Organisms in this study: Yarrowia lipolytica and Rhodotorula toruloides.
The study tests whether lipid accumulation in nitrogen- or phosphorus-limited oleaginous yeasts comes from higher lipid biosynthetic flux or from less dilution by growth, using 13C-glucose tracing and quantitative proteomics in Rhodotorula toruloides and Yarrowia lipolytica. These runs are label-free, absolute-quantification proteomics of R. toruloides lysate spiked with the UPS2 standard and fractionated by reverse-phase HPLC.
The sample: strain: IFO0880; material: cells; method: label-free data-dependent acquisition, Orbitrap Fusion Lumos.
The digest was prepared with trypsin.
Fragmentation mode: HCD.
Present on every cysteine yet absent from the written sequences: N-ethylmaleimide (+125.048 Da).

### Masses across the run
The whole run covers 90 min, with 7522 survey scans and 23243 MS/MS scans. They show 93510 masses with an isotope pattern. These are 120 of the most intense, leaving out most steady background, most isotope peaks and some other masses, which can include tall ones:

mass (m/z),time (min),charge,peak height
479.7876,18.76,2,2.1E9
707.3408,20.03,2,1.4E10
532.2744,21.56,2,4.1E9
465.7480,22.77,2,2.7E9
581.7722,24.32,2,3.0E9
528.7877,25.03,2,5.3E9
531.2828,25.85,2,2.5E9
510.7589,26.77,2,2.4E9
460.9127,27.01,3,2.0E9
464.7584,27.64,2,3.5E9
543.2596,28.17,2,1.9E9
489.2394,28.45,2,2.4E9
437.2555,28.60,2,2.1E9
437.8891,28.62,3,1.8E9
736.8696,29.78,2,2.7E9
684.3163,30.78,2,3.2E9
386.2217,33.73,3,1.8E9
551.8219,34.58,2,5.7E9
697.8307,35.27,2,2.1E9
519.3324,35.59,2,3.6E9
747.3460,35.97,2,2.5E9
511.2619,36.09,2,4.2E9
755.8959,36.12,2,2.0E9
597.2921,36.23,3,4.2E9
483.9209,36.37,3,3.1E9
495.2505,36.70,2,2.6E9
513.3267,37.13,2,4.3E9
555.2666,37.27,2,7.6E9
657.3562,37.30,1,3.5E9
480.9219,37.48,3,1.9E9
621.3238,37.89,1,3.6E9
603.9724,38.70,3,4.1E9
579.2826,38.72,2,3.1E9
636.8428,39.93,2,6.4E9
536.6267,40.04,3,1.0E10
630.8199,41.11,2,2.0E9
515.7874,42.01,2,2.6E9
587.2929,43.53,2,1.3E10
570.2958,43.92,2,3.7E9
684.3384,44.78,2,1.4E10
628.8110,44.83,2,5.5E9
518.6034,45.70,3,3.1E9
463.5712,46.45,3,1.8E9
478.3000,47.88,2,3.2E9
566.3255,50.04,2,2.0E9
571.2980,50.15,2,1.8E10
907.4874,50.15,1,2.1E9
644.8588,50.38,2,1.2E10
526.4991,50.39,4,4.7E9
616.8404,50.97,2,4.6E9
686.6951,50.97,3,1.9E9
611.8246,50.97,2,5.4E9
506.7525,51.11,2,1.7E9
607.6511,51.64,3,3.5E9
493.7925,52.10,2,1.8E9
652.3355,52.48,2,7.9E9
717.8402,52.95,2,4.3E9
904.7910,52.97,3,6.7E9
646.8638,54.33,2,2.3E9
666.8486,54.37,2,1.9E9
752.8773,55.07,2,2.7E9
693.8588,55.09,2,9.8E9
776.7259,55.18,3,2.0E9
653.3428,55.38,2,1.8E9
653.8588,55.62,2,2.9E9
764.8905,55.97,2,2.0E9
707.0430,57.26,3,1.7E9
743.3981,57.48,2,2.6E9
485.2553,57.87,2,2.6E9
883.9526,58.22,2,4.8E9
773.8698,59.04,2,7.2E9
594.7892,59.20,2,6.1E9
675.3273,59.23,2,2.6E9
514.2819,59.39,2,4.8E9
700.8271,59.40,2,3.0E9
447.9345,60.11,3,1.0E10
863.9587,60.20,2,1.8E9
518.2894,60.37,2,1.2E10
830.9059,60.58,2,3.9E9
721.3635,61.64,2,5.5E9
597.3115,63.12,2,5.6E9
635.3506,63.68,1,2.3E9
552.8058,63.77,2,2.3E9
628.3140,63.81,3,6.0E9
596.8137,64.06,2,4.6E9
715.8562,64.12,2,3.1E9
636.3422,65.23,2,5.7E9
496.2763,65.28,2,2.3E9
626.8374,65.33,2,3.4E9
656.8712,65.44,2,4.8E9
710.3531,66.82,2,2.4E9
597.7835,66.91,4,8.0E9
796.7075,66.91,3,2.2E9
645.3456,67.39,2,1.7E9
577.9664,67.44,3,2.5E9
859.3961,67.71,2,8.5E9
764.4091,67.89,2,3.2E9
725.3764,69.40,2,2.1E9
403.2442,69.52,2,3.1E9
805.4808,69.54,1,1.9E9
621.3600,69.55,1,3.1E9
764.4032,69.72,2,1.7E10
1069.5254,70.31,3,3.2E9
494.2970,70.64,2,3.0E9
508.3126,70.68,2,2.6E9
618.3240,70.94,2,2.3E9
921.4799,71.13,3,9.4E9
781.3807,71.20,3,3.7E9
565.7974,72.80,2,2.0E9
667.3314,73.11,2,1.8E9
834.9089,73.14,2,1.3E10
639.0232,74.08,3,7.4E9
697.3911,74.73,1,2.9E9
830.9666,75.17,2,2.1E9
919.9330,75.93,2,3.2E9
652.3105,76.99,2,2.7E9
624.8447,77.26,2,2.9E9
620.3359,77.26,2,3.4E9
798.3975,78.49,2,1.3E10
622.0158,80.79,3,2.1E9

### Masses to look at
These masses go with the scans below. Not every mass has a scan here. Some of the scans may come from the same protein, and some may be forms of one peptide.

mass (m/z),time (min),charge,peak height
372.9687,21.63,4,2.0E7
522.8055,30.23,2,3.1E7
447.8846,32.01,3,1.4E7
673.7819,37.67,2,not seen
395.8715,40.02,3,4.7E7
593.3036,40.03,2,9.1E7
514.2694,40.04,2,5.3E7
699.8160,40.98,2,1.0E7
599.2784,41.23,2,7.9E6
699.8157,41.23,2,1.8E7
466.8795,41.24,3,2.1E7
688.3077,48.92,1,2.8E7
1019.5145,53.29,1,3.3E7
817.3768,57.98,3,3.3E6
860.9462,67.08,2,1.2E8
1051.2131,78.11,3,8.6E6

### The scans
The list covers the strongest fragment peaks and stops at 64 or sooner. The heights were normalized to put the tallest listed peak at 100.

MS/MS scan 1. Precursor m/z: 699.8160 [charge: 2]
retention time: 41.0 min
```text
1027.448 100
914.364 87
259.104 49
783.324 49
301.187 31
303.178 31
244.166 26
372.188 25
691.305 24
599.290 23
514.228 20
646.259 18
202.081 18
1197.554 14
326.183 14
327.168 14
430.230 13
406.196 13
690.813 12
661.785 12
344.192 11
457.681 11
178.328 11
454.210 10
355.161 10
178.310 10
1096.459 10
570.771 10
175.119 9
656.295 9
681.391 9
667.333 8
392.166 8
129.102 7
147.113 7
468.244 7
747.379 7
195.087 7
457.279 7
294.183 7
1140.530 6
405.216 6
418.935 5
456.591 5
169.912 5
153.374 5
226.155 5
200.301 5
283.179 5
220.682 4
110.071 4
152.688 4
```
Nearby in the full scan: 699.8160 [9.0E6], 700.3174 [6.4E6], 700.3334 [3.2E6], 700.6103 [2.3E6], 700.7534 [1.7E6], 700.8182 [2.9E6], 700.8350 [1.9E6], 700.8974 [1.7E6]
Interpreted peaks: y_8 = 1027.45; y_7 = 914.36; b_3 = 259.10; y_6 = 783.32; y_3 = 303.18; b_4 = 372.19; prec-17^2+ = 691.31; y_8^2+ = 514.23; y_5 = 646.26; b_2 = 202.08; y_10 = 1197.55; prec-18^2+ = 690.81; a_4 = 344.19; y_7^2+ = 457.68; b_4-17 = 355.16; b_9 = 1096.46; y_9^2+ = 570.77; y_1 = 175.12; y_11^2+ = 656.30; y_6^2+ = 392.17; b_5-17 = 468.24; y_9 = 1140.53; H immonium = 110.07
Putative peptide: SNGIIMHCDGAR
Confidence in the match: confident
Protein: FGENESH: predicted gene_8.424 protein (FGENESH: predicted gene_8.424, A0A0K3CIB7)

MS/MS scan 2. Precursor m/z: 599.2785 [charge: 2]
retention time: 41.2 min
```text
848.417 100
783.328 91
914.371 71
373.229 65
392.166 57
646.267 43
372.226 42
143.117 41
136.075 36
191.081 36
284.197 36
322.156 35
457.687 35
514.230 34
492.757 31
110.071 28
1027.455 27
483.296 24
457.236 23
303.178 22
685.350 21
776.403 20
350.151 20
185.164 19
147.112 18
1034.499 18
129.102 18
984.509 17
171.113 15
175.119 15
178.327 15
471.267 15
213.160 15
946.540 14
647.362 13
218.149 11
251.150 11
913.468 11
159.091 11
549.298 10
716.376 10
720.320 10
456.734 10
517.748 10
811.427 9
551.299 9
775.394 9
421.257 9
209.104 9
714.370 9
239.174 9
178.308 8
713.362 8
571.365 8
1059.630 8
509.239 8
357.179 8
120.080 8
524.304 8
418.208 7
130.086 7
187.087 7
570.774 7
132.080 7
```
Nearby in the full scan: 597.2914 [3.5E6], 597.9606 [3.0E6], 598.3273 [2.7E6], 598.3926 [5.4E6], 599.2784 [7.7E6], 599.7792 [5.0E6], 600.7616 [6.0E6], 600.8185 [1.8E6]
Relative to scan 1, this peptide measures about 201.08 Da lighter. The peaks in common include scan 1's y_5, y_6, y_6^2+, y_7, y_7^2+, y_8, y_8^2+ and y_9^2+. Moved by the same mass: that scan's b_4 to 171.11 (b_2 here).
Interpreted peaks: y_6 = 783.33; y_7 = 914.37; y_6^2+ = 392.17; y_5 = 646.27; a_2 = 143.12; b_3 = 284.20; y_7^2+ = 457.69; y_8^2+ = 514.23; H immonium = 110.07; y_8 = 1027.46; y_3 = 303.18; b_2 = 171.11; y_1 = 175.12; y_4 = 418.21; y_9^2+ = 570.77
Putative peptide: GIIMHCDGAR
Confidence in the match: confident
Protein: FGENESH: predicted gene_8.424 protein (FGENESH: predicted gene_8.424, A0A0K3CIB7)

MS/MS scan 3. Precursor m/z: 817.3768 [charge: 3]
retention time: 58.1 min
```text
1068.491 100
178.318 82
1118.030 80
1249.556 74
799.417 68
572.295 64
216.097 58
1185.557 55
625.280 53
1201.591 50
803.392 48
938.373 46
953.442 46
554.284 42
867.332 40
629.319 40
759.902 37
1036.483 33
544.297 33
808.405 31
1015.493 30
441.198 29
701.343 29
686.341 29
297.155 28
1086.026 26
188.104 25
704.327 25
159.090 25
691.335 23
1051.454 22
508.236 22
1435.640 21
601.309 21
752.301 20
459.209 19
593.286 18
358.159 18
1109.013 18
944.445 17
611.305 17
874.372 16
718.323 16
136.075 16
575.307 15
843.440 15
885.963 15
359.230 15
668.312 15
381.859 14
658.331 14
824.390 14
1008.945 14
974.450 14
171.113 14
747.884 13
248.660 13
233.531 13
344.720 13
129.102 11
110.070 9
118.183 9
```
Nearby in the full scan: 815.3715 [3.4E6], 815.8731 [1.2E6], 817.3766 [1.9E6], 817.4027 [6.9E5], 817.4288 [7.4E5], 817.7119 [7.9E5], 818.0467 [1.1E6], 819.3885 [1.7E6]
Interpreted peaks: y_17^2+ = 1068.49; y_18^2+ = 1118.03; y_10 = 1249.56; b_2 = 216.10; y_10-64 = 1185.56; y_10^2+ = 625.28; b_10 = 1201.59; y_7 = 938.37; y_15^2+ = 953.44; y_6 = 867.33; y_17-64^2+ = 1036.48; b_9 = 1015.49; b_3-18 = 297.16; y_18-64^2+ = 1086.03; a_2 = 188.10; W immonium = 159.09; b_12-18^2+ = 691.34; y_8 = 1051.45; y_3 = 508.24; y_11 = 1435.64; y_5 = 752.30; y_10-64^2+ = 593.29; y_18-18^2+ = 1109.01; y_15-18^2+ = 944.45; y_7-64 = 874.37; y_11^2+ = 718.32; y_16-18^2+ = 1008.95; b_13-18^2+ = 747.88; H immonium = 110.07
Putative peptide: NTVTEPHHVWPTLADEDWM(+15.99)R
Confidence in the match: confident
Protein: PROCN (NUC071) domain-domain containing protein (AAT19DRAFT_15176, A0A2T0A6H1)

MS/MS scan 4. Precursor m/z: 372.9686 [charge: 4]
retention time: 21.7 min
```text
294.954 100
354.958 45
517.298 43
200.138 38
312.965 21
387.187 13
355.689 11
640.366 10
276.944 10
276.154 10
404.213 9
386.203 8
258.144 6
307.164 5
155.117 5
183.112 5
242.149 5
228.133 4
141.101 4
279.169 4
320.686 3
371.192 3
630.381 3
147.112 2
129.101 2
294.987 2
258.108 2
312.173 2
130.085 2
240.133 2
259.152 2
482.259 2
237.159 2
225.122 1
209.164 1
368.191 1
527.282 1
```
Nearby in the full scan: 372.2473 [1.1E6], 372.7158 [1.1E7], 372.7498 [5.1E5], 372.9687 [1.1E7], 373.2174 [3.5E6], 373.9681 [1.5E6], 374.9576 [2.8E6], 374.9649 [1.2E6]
Interpreted peaks: no ion series assigned
Putative peptide: no confident match

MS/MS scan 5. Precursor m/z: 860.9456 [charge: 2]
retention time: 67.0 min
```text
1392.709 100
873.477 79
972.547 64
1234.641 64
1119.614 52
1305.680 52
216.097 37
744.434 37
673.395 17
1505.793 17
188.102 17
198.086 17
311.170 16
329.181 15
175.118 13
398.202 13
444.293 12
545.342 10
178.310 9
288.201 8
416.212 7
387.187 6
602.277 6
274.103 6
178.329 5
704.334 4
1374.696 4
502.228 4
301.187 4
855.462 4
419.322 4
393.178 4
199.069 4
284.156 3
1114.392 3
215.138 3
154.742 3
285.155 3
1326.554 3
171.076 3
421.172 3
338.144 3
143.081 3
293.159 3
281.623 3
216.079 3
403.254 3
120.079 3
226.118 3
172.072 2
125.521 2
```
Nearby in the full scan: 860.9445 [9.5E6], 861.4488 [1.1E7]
Interpreted peaks: y_13 = 1392.71; y_8 = 873.48; y_9 = 972.55; y_11 = 1234.64; y_10 = 1119.61; y_12 = 1305.68; b_2 = 216.10; y_7 = 744.43; y_6 = 673.40; y_14 = 1505.79; a_2 = 188.10; b_2-18 = 198.09; b_3-18 = 311.17; b_3 = 329.18; y_1 = 175.12; b_4-18 = 398.20; y_4 = 444.29; y_5 = 545.34; y_2 = 288.20; b_4 = 416.21; int LSAD = 387.19; b_6 = 602.28; int SAD = 274.10; y_13-18 = 1374.70; a_3 = 301.19; y_8-18 = 855.46; b_2-17 = 199.07; int TL = 215.14; int SADF = 421.17; F immonium = 120.08
Putative peptide: NTLSADFVEAQTGVIR
Confidence in the match: confident
Protein: Elongin-C (Rt10032_c12g4684, A0A511KJV5)

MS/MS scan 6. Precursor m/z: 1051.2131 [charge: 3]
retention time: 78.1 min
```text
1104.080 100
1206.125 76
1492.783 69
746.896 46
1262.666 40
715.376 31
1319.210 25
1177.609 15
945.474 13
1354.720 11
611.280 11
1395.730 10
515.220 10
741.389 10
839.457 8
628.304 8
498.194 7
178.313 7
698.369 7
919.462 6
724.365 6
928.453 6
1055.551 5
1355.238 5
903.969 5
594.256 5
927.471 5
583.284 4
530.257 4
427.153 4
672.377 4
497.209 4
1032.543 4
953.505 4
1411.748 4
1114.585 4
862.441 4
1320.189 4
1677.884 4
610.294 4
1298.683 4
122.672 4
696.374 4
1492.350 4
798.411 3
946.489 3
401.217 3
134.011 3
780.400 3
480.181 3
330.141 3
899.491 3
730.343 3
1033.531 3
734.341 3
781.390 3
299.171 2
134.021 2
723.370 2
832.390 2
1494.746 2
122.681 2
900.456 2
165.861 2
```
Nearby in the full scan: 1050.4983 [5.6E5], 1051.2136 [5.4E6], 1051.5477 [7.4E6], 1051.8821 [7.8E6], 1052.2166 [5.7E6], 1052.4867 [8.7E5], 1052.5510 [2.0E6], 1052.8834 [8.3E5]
Interpreted peaks: y_25^2+ = 1104.08; y_27^2+ = 1206.13; y_18 = 1492.78; y_18^2+ = 746.90; y_28^2+ = 1262.67; y_29^2+ = 1319.21; y_26^2+ = 1177.61; b_10 = 945.47; y_30^2+ = 1354.72; b_7-17 = 611.28; y_17 = 1395.73; b_6 = 515.22; b_8 = 741.39; y_20^2+ = 839.46; b_7 = 628.30; b_6-17 = 498.19; y_17^2+ = 698.37; b_8-17 = 724.37; b_10-17 = 928.45; y_24^2+ = 1055.55; y_21^2+ = 903.97; b_19^2+ = 927.47; int PGFVE = 530.26; b_5-17 = 427.15; y_8 = 672.38; b_6-18 = 497.21; y_22^2+ = 953.51; y_31^2+ = 1411.75; y_14 = 1114.59; y_20 = 1677.88; b_7-18 = 610.29; y_16 = 1298.68; b_9 = 798.41; int PGFV = 401.22; b_9-18 = 780.40; b_4 = 330.14; y_11 = 899.49; b_9-17 = 781.39; int NAL = 299.17; b_8-18 = 723.37
Putative peptide: SGGQNALLGFPGFVEGKPPPSGSAGAVAAAAAAAR
Confidence in the match: confident
Protein: RHTO0S01e16578g1_1 (RHTO0S_01e16578g, A0A061AF50)

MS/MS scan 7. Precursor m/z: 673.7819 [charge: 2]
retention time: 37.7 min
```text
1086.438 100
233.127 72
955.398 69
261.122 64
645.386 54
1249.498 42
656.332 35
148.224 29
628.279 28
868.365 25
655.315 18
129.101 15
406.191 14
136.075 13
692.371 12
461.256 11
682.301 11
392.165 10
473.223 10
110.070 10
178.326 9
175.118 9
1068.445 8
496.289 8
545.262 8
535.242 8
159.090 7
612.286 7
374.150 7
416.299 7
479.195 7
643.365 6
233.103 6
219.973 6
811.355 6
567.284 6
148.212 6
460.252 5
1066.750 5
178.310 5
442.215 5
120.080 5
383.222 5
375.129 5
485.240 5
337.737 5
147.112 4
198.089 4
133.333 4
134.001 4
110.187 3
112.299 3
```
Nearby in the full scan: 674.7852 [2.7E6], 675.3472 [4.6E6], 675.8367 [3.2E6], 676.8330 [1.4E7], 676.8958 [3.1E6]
Interpreted peaks: y_10 = 1086.44; a_2 = 233.13; y_9 = 955.40; b_2 = 261.12; y_11 = 1249.50; y_8 = 868.37; y_1-18 = 129.10; y_4 = 406.19; Y immonium = 136.08; y_6 = 682.30; b_3 = 392.17; b_3-18 = 374.15; b_4 = 479.20; F immonium = 120.08; y_1 = 147.11
Putative peptide: PYMSGEFEGSDK
Confidence in the match: confident
Protein: Glutathione S-transferase, C-terminal-like protein (FGENESH: predicted gene_7.307, A0A0K3CLG9)

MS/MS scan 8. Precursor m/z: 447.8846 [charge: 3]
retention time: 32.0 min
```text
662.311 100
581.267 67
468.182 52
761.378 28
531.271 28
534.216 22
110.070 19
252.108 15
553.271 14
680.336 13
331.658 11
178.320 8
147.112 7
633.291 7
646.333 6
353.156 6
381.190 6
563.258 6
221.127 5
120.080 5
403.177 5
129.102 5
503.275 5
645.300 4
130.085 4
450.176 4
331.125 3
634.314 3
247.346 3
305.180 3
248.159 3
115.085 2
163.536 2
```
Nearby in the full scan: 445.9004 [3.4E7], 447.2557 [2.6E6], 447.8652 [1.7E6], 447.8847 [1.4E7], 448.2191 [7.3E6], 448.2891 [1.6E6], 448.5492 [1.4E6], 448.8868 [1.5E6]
Interpreted peaks: y_4 = 662.31; b_5 = 581.27; b_4 = 468.18; y_5 = 761.38; y_3 = 531.27; H immonium = 110.07; b_2 = 252.11; a_5 = 553.27; b_6 = 680.34; y_4^2+ = 331.66; y_1 = 147.11; b_3 = 353.16; y_5^2+ = 381.19; b_5-18 = 563.26; y_1-18 = 129.10; y_1-17 = 130.09; b_4-18 = 450.18; int NTD = 331.13
Putative peptide: HNTDLVMCRK
Confidence in the match: confident
Protein: BY PROTMAP: gi|472583619|gb|EMS21252.1| pre-mRNA-splicing factor ini1 [Rhodosporidium toruloides NP11] gi|647396979|emb|CDR39746.1| RHTO0S04e08570g1_1 [Rhodosporidium toruloides] (FGENESH: predicted gene_1.344, A0A0K3C6J3)

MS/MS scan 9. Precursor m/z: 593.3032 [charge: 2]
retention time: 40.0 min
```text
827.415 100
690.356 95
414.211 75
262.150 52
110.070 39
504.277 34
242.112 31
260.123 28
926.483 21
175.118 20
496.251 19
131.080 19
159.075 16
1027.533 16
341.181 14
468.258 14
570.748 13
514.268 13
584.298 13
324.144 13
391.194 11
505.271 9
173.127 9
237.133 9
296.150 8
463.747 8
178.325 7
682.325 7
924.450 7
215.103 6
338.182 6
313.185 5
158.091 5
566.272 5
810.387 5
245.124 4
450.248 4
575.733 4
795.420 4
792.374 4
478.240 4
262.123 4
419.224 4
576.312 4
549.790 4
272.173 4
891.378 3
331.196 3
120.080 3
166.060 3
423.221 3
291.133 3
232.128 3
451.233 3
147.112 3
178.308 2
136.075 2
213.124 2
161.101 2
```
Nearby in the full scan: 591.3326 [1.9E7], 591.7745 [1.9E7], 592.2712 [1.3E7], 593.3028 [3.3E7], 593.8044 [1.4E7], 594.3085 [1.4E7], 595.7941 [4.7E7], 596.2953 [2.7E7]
Interpreted peaks: y_6 = 827.42; y_5 = 690.36; y_6^2+ = 414.21; y_2 = 262.15; H immonium = 110.07; y_4 = 504.28; b_3-18 = 242.11; b_3 = 260.12; y_7 = 926.48; y_1 = 175.12; b_5 = 496.25; a_2 = 131.08; b_2 = 159.08; y_8 = 1027.53; b_4-18 = 341.18; a_5 = 468.26; y_8^2+ = 514.27; prec-18^2+ = 584.30; int HW = 324.14; y_3 = 391.19; y_8-18^2+ = 505.27; int VH = 237.13; int HW-28 = 296.15; y_7^2+ = 463.75; b_6 = 682.33; b_8 = 924.45; int TVH = 338.18; y_1-17 = 158.09; int HWLE = 566.27; y_6-17 = 810.39; y_2-17 = 245.12; b_7 = 795.42; b_5-18 = 478.24; y_9^2+ = 549.79; a_3 = 232.13
Putative peptide: SATVHWLESR
Confidence in the match: confident
Protein: PROCN (NUC071) domain-domain containing protein (AAT19DRAFT_15176, A0A2T0A6H1)

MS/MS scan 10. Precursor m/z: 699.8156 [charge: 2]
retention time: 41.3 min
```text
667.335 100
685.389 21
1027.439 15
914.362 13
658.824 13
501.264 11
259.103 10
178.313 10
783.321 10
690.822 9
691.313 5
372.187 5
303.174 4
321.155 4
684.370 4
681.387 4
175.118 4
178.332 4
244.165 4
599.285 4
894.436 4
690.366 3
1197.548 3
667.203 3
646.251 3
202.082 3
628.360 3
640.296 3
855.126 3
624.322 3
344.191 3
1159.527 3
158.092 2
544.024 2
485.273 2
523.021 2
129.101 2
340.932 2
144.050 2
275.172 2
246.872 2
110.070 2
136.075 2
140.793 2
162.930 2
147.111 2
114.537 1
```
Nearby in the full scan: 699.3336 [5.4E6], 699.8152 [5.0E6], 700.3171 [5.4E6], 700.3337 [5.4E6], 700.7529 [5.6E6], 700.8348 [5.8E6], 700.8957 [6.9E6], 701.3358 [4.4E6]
The same precursor as scan 1 and at about the same time. The peaks in common include scan 1's b_4, y_1, y_3, y_5, y_6, y_7, y_8 and y_10.
Interpreted peaks: y_8 = 1027.44; y_7 = 914.36; b_3 = 259.10; y_6 = 783.32; prec-18^2+ = 690.82; prec-17^2+ = 691.31; b_4 = 372.19; y_3 = 303.17; y_1 = 175.12; y_10^2+ = 599.29; y_10 = 1197.55; y_5 = 646.25; b_2 = 202.08; a_4 = 344.19; y_1-17 = 158.09; b_5 = 485.27; H immonium = 110.07
Putative peptide: SNGIIMHCDGAR
Confidence in the match: confident
Protein: FGENESH: predicted gene_8.424 protein (FGENESH: predicted gene_8.424, A0A0K3CIB7)

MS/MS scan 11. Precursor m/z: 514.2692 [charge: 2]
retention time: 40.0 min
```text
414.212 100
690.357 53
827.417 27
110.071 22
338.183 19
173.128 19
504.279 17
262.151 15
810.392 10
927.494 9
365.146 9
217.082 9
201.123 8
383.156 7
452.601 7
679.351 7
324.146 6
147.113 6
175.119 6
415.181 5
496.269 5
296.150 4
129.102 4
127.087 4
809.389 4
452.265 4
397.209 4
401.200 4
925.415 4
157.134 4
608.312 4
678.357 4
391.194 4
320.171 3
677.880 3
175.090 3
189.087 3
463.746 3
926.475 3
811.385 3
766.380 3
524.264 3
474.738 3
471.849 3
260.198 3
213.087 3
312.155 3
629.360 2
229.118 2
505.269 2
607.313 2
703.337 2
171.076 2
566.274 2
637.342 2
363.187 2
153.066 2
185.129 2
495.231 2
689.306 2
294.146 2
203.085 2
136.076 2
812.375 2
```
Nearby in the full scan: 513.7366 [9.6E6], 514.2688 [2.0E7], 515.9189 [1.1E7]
Against scan 9, the neutral mass is about 158.07 Da lighter. The two peak together, so the shorter may have broken off the longer in the ion source. Recurring here: scan 9's y_1, y_2, y_3, y_4, y_5, y_6, y_6^2+ and y_7^2+. Moved by the same mass: scan 9's b_5 to 338.18 (b_3 here), b_6 to 524.26 (b_4 here), b_7 to 637.34 (b_5 here).
Interpreted peaks: y_6^2+ = 414.21; y_5 = 690.36; y_6 = 827.42; H immonium = 110.07; b_3 = 338.18; a_2 = 173.13; y_4 = 504.28; y_2 = 262.15; y_6-17 = 810.39; int ES = 217.08; b_2 = 201.12; int HW = 324.15; y_1 = 175.12; a_4 = 496.27; int HW-28 = 296.15; y_3 = 391.19; b_3-18 = 320.17; int ES-28 = 189.09; y_7^2+ = 463.75; b_4 = 524.26; prec-18^2+ = 505.27; int HWLE = 566.27; b_5 = 637.34
Putative peptide: TVHWLESR
Confidence in the match: confident
Protein: PROCN (NUC071) domain-domain containing protein (AAT19DRAFT_15176, A0A2T0A6H1)

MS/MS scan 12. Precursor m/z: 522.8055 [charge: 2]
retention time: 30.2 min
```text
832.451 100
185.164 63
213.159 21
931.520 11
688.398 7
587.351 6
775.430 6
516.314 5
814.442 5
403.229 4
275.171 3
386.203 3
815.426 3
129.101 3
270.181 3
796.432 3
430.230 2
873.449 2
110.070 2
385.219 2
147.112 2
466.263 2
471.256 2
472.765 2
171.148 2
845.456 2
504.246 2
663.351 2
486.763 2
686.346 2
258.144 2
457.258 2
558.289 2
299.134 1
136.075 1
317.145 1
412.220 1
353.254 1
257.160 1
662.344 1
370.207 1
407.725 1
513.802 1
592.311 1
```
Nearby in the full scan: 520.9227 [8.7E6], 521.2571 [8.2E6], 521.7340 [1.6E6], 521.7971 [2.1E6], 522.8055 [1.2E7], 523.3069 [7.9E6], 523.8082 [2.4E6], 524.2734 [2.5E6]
Interpreted peaks: y_8 = 832.45; a_2 = 185.16; b_2 = 213.16; y_9 = 931.52; y_6 = 688.40; y_5 = 587.35; y_7 = 775.43; y_4 = 516.31; y_8-18 = 814.44; y_3 = 403.23; y_2 = 275.17; y_3-17 = 386.20; y_8-17 = 815.43; y_1-18 = 129.10; b_3 = 270.18; y_3-18 = 385.22; y_1 = 147.11; y_9^2+ = 466.26; y_2-17 = 258.14; y_9-18^2+ = 457.26; int GSTA = 317.15; y_2-18 = 257.16; int LQQ = 370.21; y_8-18^2+ = 407.73; prec-18^2+ = 513.80
Putative peptide: LVGSTALQQK
Confidence in the match: confident
Protein: Putative ATP binding protein (AAT19DRAFT_8944, A0A2T0AIP2)

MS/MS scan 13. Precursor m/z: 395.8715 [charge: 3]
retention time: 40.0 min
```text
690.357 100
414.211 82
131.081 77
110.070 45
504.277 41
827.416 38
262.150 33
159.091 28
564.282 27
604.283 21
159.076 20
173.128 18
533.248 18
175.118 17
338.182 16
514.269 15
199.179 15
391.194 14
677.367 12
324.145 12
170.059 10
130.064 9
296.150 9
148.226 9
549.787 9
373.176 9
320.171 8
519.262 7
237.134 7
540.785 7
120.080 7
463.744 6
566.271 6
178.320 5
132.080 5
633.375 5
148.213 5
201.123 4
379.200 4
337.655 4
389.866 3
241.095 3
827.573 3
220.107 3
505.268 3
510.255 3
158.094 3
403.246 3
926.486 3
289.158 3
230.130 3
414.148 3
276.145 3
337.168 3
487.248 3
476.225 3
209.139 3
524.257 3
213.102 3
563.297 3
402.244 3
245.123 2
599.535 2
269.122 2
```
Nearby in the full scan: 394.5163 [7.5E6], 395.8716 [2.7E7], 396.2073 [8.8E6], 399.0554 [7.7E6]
Same neutral mass as scan 9, at another charge and at about the same time. The peaks in common include that scan's y_4, y_5, y_6, y_6^2+, y_7, y_7^2+, y_8^2+ and y_9^2+.
Interpreted peaks: y_5 = 690.36; y_6^2+ = 414.21; a_2 = 131.08; H immonium = 110.07; y_4 = 504.28; y_6 = 827.42; y_2 = 262.15; W immonium = 159.09; b_2 = 159.08; int TV-28 = 173.13; y_1 = 175.12; int TVH = 338.18; y_8^2+ = 514.27; y_3 = 391.19; int HW = 324.15; int HW-28 = 296.15; y_9^2+ = 549.79; int TVH-18 = 320.17; int VH = 237.13; y_9-18^2+ = 540.79; y_7^2+ = 463.74; int HWLE = 566.27; int TV = 201.12; prec-18^3+ = 389.87; y_8-18^2+ = 505.27; y_1-17 = 158.09; y_7 = 926.49; y_5-17^2+ = 337.17; y_4-17 = 487.25; int VH-28 = 209.14; int TVHW = 524.26; y_2-17 = 245.12
Putative peptide: SATVHWLESR
Confidence in the match: confident
Protein: PROCN (NUC071) domain-domain containing protein (AAT19DRAFT_15176, A0A2T0A6H1)

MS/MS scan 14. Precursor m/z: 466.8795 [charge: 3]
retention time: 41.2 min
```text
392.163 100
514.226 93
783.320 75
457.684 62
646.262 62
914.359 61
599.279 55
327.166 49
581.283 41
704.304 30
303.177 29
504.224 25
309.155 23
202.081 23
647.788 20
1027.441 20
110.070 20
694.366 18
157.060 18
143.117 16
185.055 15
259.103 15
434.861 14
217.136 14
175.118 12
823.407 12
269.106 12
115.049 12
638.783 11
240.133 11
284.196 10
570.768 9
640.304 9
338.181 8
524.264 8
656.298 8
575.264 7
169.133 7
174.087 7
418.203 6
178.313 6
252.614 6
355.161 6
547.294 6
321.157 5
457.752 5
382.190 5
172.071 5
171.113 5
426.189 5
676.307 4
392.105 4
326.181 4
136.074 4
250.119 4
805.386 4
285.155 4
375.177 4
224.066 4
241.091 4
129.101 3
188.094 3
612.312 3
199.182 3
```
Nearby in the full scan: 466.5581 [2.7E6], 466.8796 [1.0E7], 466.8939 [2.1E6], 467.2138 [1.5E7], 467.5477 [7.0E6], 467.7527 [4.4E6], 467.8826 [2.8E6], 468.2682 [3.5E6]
Same neutral mass as scan 10, in a different charge state and at about the same time. Recurring here: scan 10's b_3, y_1, y_3, y_5, y_6, y_7, y_8 and y_10^2+.
Interpreted peaks: y_6^2+ = 392.16; y_8^2+ = 514.23; y_6 = 783.32; y_7^2+ = 457.68; y_5 = 646.26; y_7 = 914.36; y_10^2+ = 599.28; y_3 = 303.18; b_2 = 202.08; y_11-17^2+ = 647.79; y_8 = 1027.44; H immonium = 110.07; int GI-28 = 143.12; b_2-17 = 185.06; b_3 = 259.10; y_1 = 175.12; int MH = 269.11; int GII = 284.20; y_9^2+ = 570.77; y_11^2+ = 656.30; a_2 = 174.09; y_4 = 418.20; b_4-17 = 355.16; int IMH = 382.19; int NG = 172.07; int GI = 171.11; int NGI = 285.16; b_3-18 = 241.09
Putative peptide: SNGIIMHCDGAR
Confidence in the match: confident
Protein: FGENESH: predicted gene_8.424 protein (FGENESH: predicted gene_8.424, A0A0K3CIB7)

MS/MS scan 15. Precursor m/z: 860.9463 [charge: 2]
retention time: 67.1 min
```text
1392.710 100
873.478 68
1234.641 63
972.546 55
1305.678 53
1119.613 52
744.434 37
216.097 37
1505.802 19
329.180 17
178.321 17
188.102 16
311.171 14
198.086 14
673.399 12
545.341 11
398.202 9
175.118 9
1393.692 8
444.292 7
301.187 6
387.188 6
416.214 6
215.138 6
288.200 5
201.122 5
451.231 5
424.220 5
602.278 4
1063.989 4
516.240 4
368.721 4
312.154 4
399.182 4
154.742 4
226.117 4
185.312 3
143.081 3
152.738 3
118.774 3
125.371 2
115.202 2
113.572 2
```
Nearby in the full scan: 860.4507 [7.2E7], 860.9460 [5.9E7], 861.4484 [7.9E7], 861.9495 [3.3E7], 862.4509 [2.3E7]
The same precursor as scan 5 and at about the same time. The peaks in common include that scan's y_7, y_8, y_9, y_10, y_11, y_12, y_13 and y_14.
Interpreted peaks: y_13 = 1392.71; y_8 = 873.48; y_11 = 1234.64; y_9 = 972.55; y_12 = 1305.68; y_10 = 1119.61; y_7 = 744.43; b_2 = 216.10; y_14 = 1505.80; b_3 = 329.18; a_2 = 188.10; b_3-18 = 311.17; b_2-18 = 198.09; y_6 = 673.40; y_5 = 545.34; b_4-18 = 398.20; y_1 = 175.12; y_4 = 444.29; a_3 = 301.19; int LSAD = 387.19; b_4 = 416.21; int TL = 215.14; y_2 = 288.20; int LS = 201.12; b_6 = 602.28; b_3-17 = 312.15; b_4-17 = 399.18
Putative peptide: NTLSADFVEAQTGVIR
Confidence in the match: confident
Protein: Elongin-C (Rt10032_c12g4684, A0A511KJV5)

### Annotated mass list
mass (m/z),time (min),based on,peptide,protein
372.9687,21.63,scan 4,unknown,-
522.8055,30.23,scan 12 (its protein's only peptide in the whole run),LVGSTALQQK,Putative ATP binding protein (A0A2T0AIP2) (rests on one peptide)
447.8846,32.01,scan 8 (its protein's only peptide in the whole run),HNTDLVMCRK,BY PROTMAP: gi|472583619|gb|EMS21252.1| pre-mRNA-splicing factor ini1 [Rhodosporidium toruloides NP11] gi|647396979|emb|CDR39746.1| RHTO0S04e08570g1_1 [Rhodosporidium toruloides] (A0A0K3C6J3) (rests on one peptide)
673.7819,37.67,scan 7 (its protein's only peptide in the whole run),PYMSGEFEGSDK,"Glutathione S-transferase, C-terminal-like protein (A0A0K3CLG9) (rests on one peptide)"
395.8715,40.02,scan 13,SATVHWLESR,PROCN (NUC071) domain-domain containing protein (A0A2T0A6H1)
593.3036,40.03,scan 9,SATVHWLESR,PROCN (NUC071) domain-domain containing protein (A0A2T0A6H1)
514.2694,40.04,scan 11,TVHWLESR,PROCN (NUC071) domain-domain containing protein (A0A2T0A6H1)
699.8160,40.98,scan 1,SNGIIMHCDGAR,FGENESH: predicted gene_8.424 protein (A0A0K3CIB7)
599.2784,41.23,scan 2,GIIMHCDGAR,FGENESH: predicted gene_8.424 protein (A0A0K3CIB7)
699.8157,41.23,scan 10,SNGIIMHCDGAR,FGENESH: predicted gene_8.424 protein (A0A0K3CIB7)
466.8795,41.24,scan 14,SNGIIMHCDGAR,FGENESH: predicted gene_8.424 protein (A0A0K3CIB7)
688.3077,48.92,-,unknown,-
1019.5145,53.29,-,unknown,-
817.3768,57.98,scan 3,NTVTEPHHVWPTLADEDWM(+15.99)R,PROCN (NUC071) domain-domain containing protein (A0A2T0A6H1)
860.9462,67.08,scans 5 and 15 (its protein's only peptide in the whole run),NTLSADFVEAQTGVIR,Elongin-C (A0A511KJV5) (rests on one peptide)
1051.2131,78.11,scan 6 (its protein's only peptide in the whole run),SGGQNALLGFPGFVEGKPPPSGSAGAVAAAAAAAR,RHTO0S01e16578g1_1 (A0A061AF50) (rests on one peptide)

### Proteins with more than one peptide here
- Scans 1, 2, 10 and 14: 2 peptides of FGENESH: predicted gene_8.424 protein (FGENESH: predicted gene_8.424, A0A0K3CIB7). These scans cover residues 217-228 of its 433 residues.
- Scans 3, 9, 11 and 13: 3 peptides of PROCN (NUC071) domain-domain containing protein (AAT19DRAFT_15176, A0A2T0A6H1). These scans cover residues 797-806 and 1946-1965 of its 2321 residues.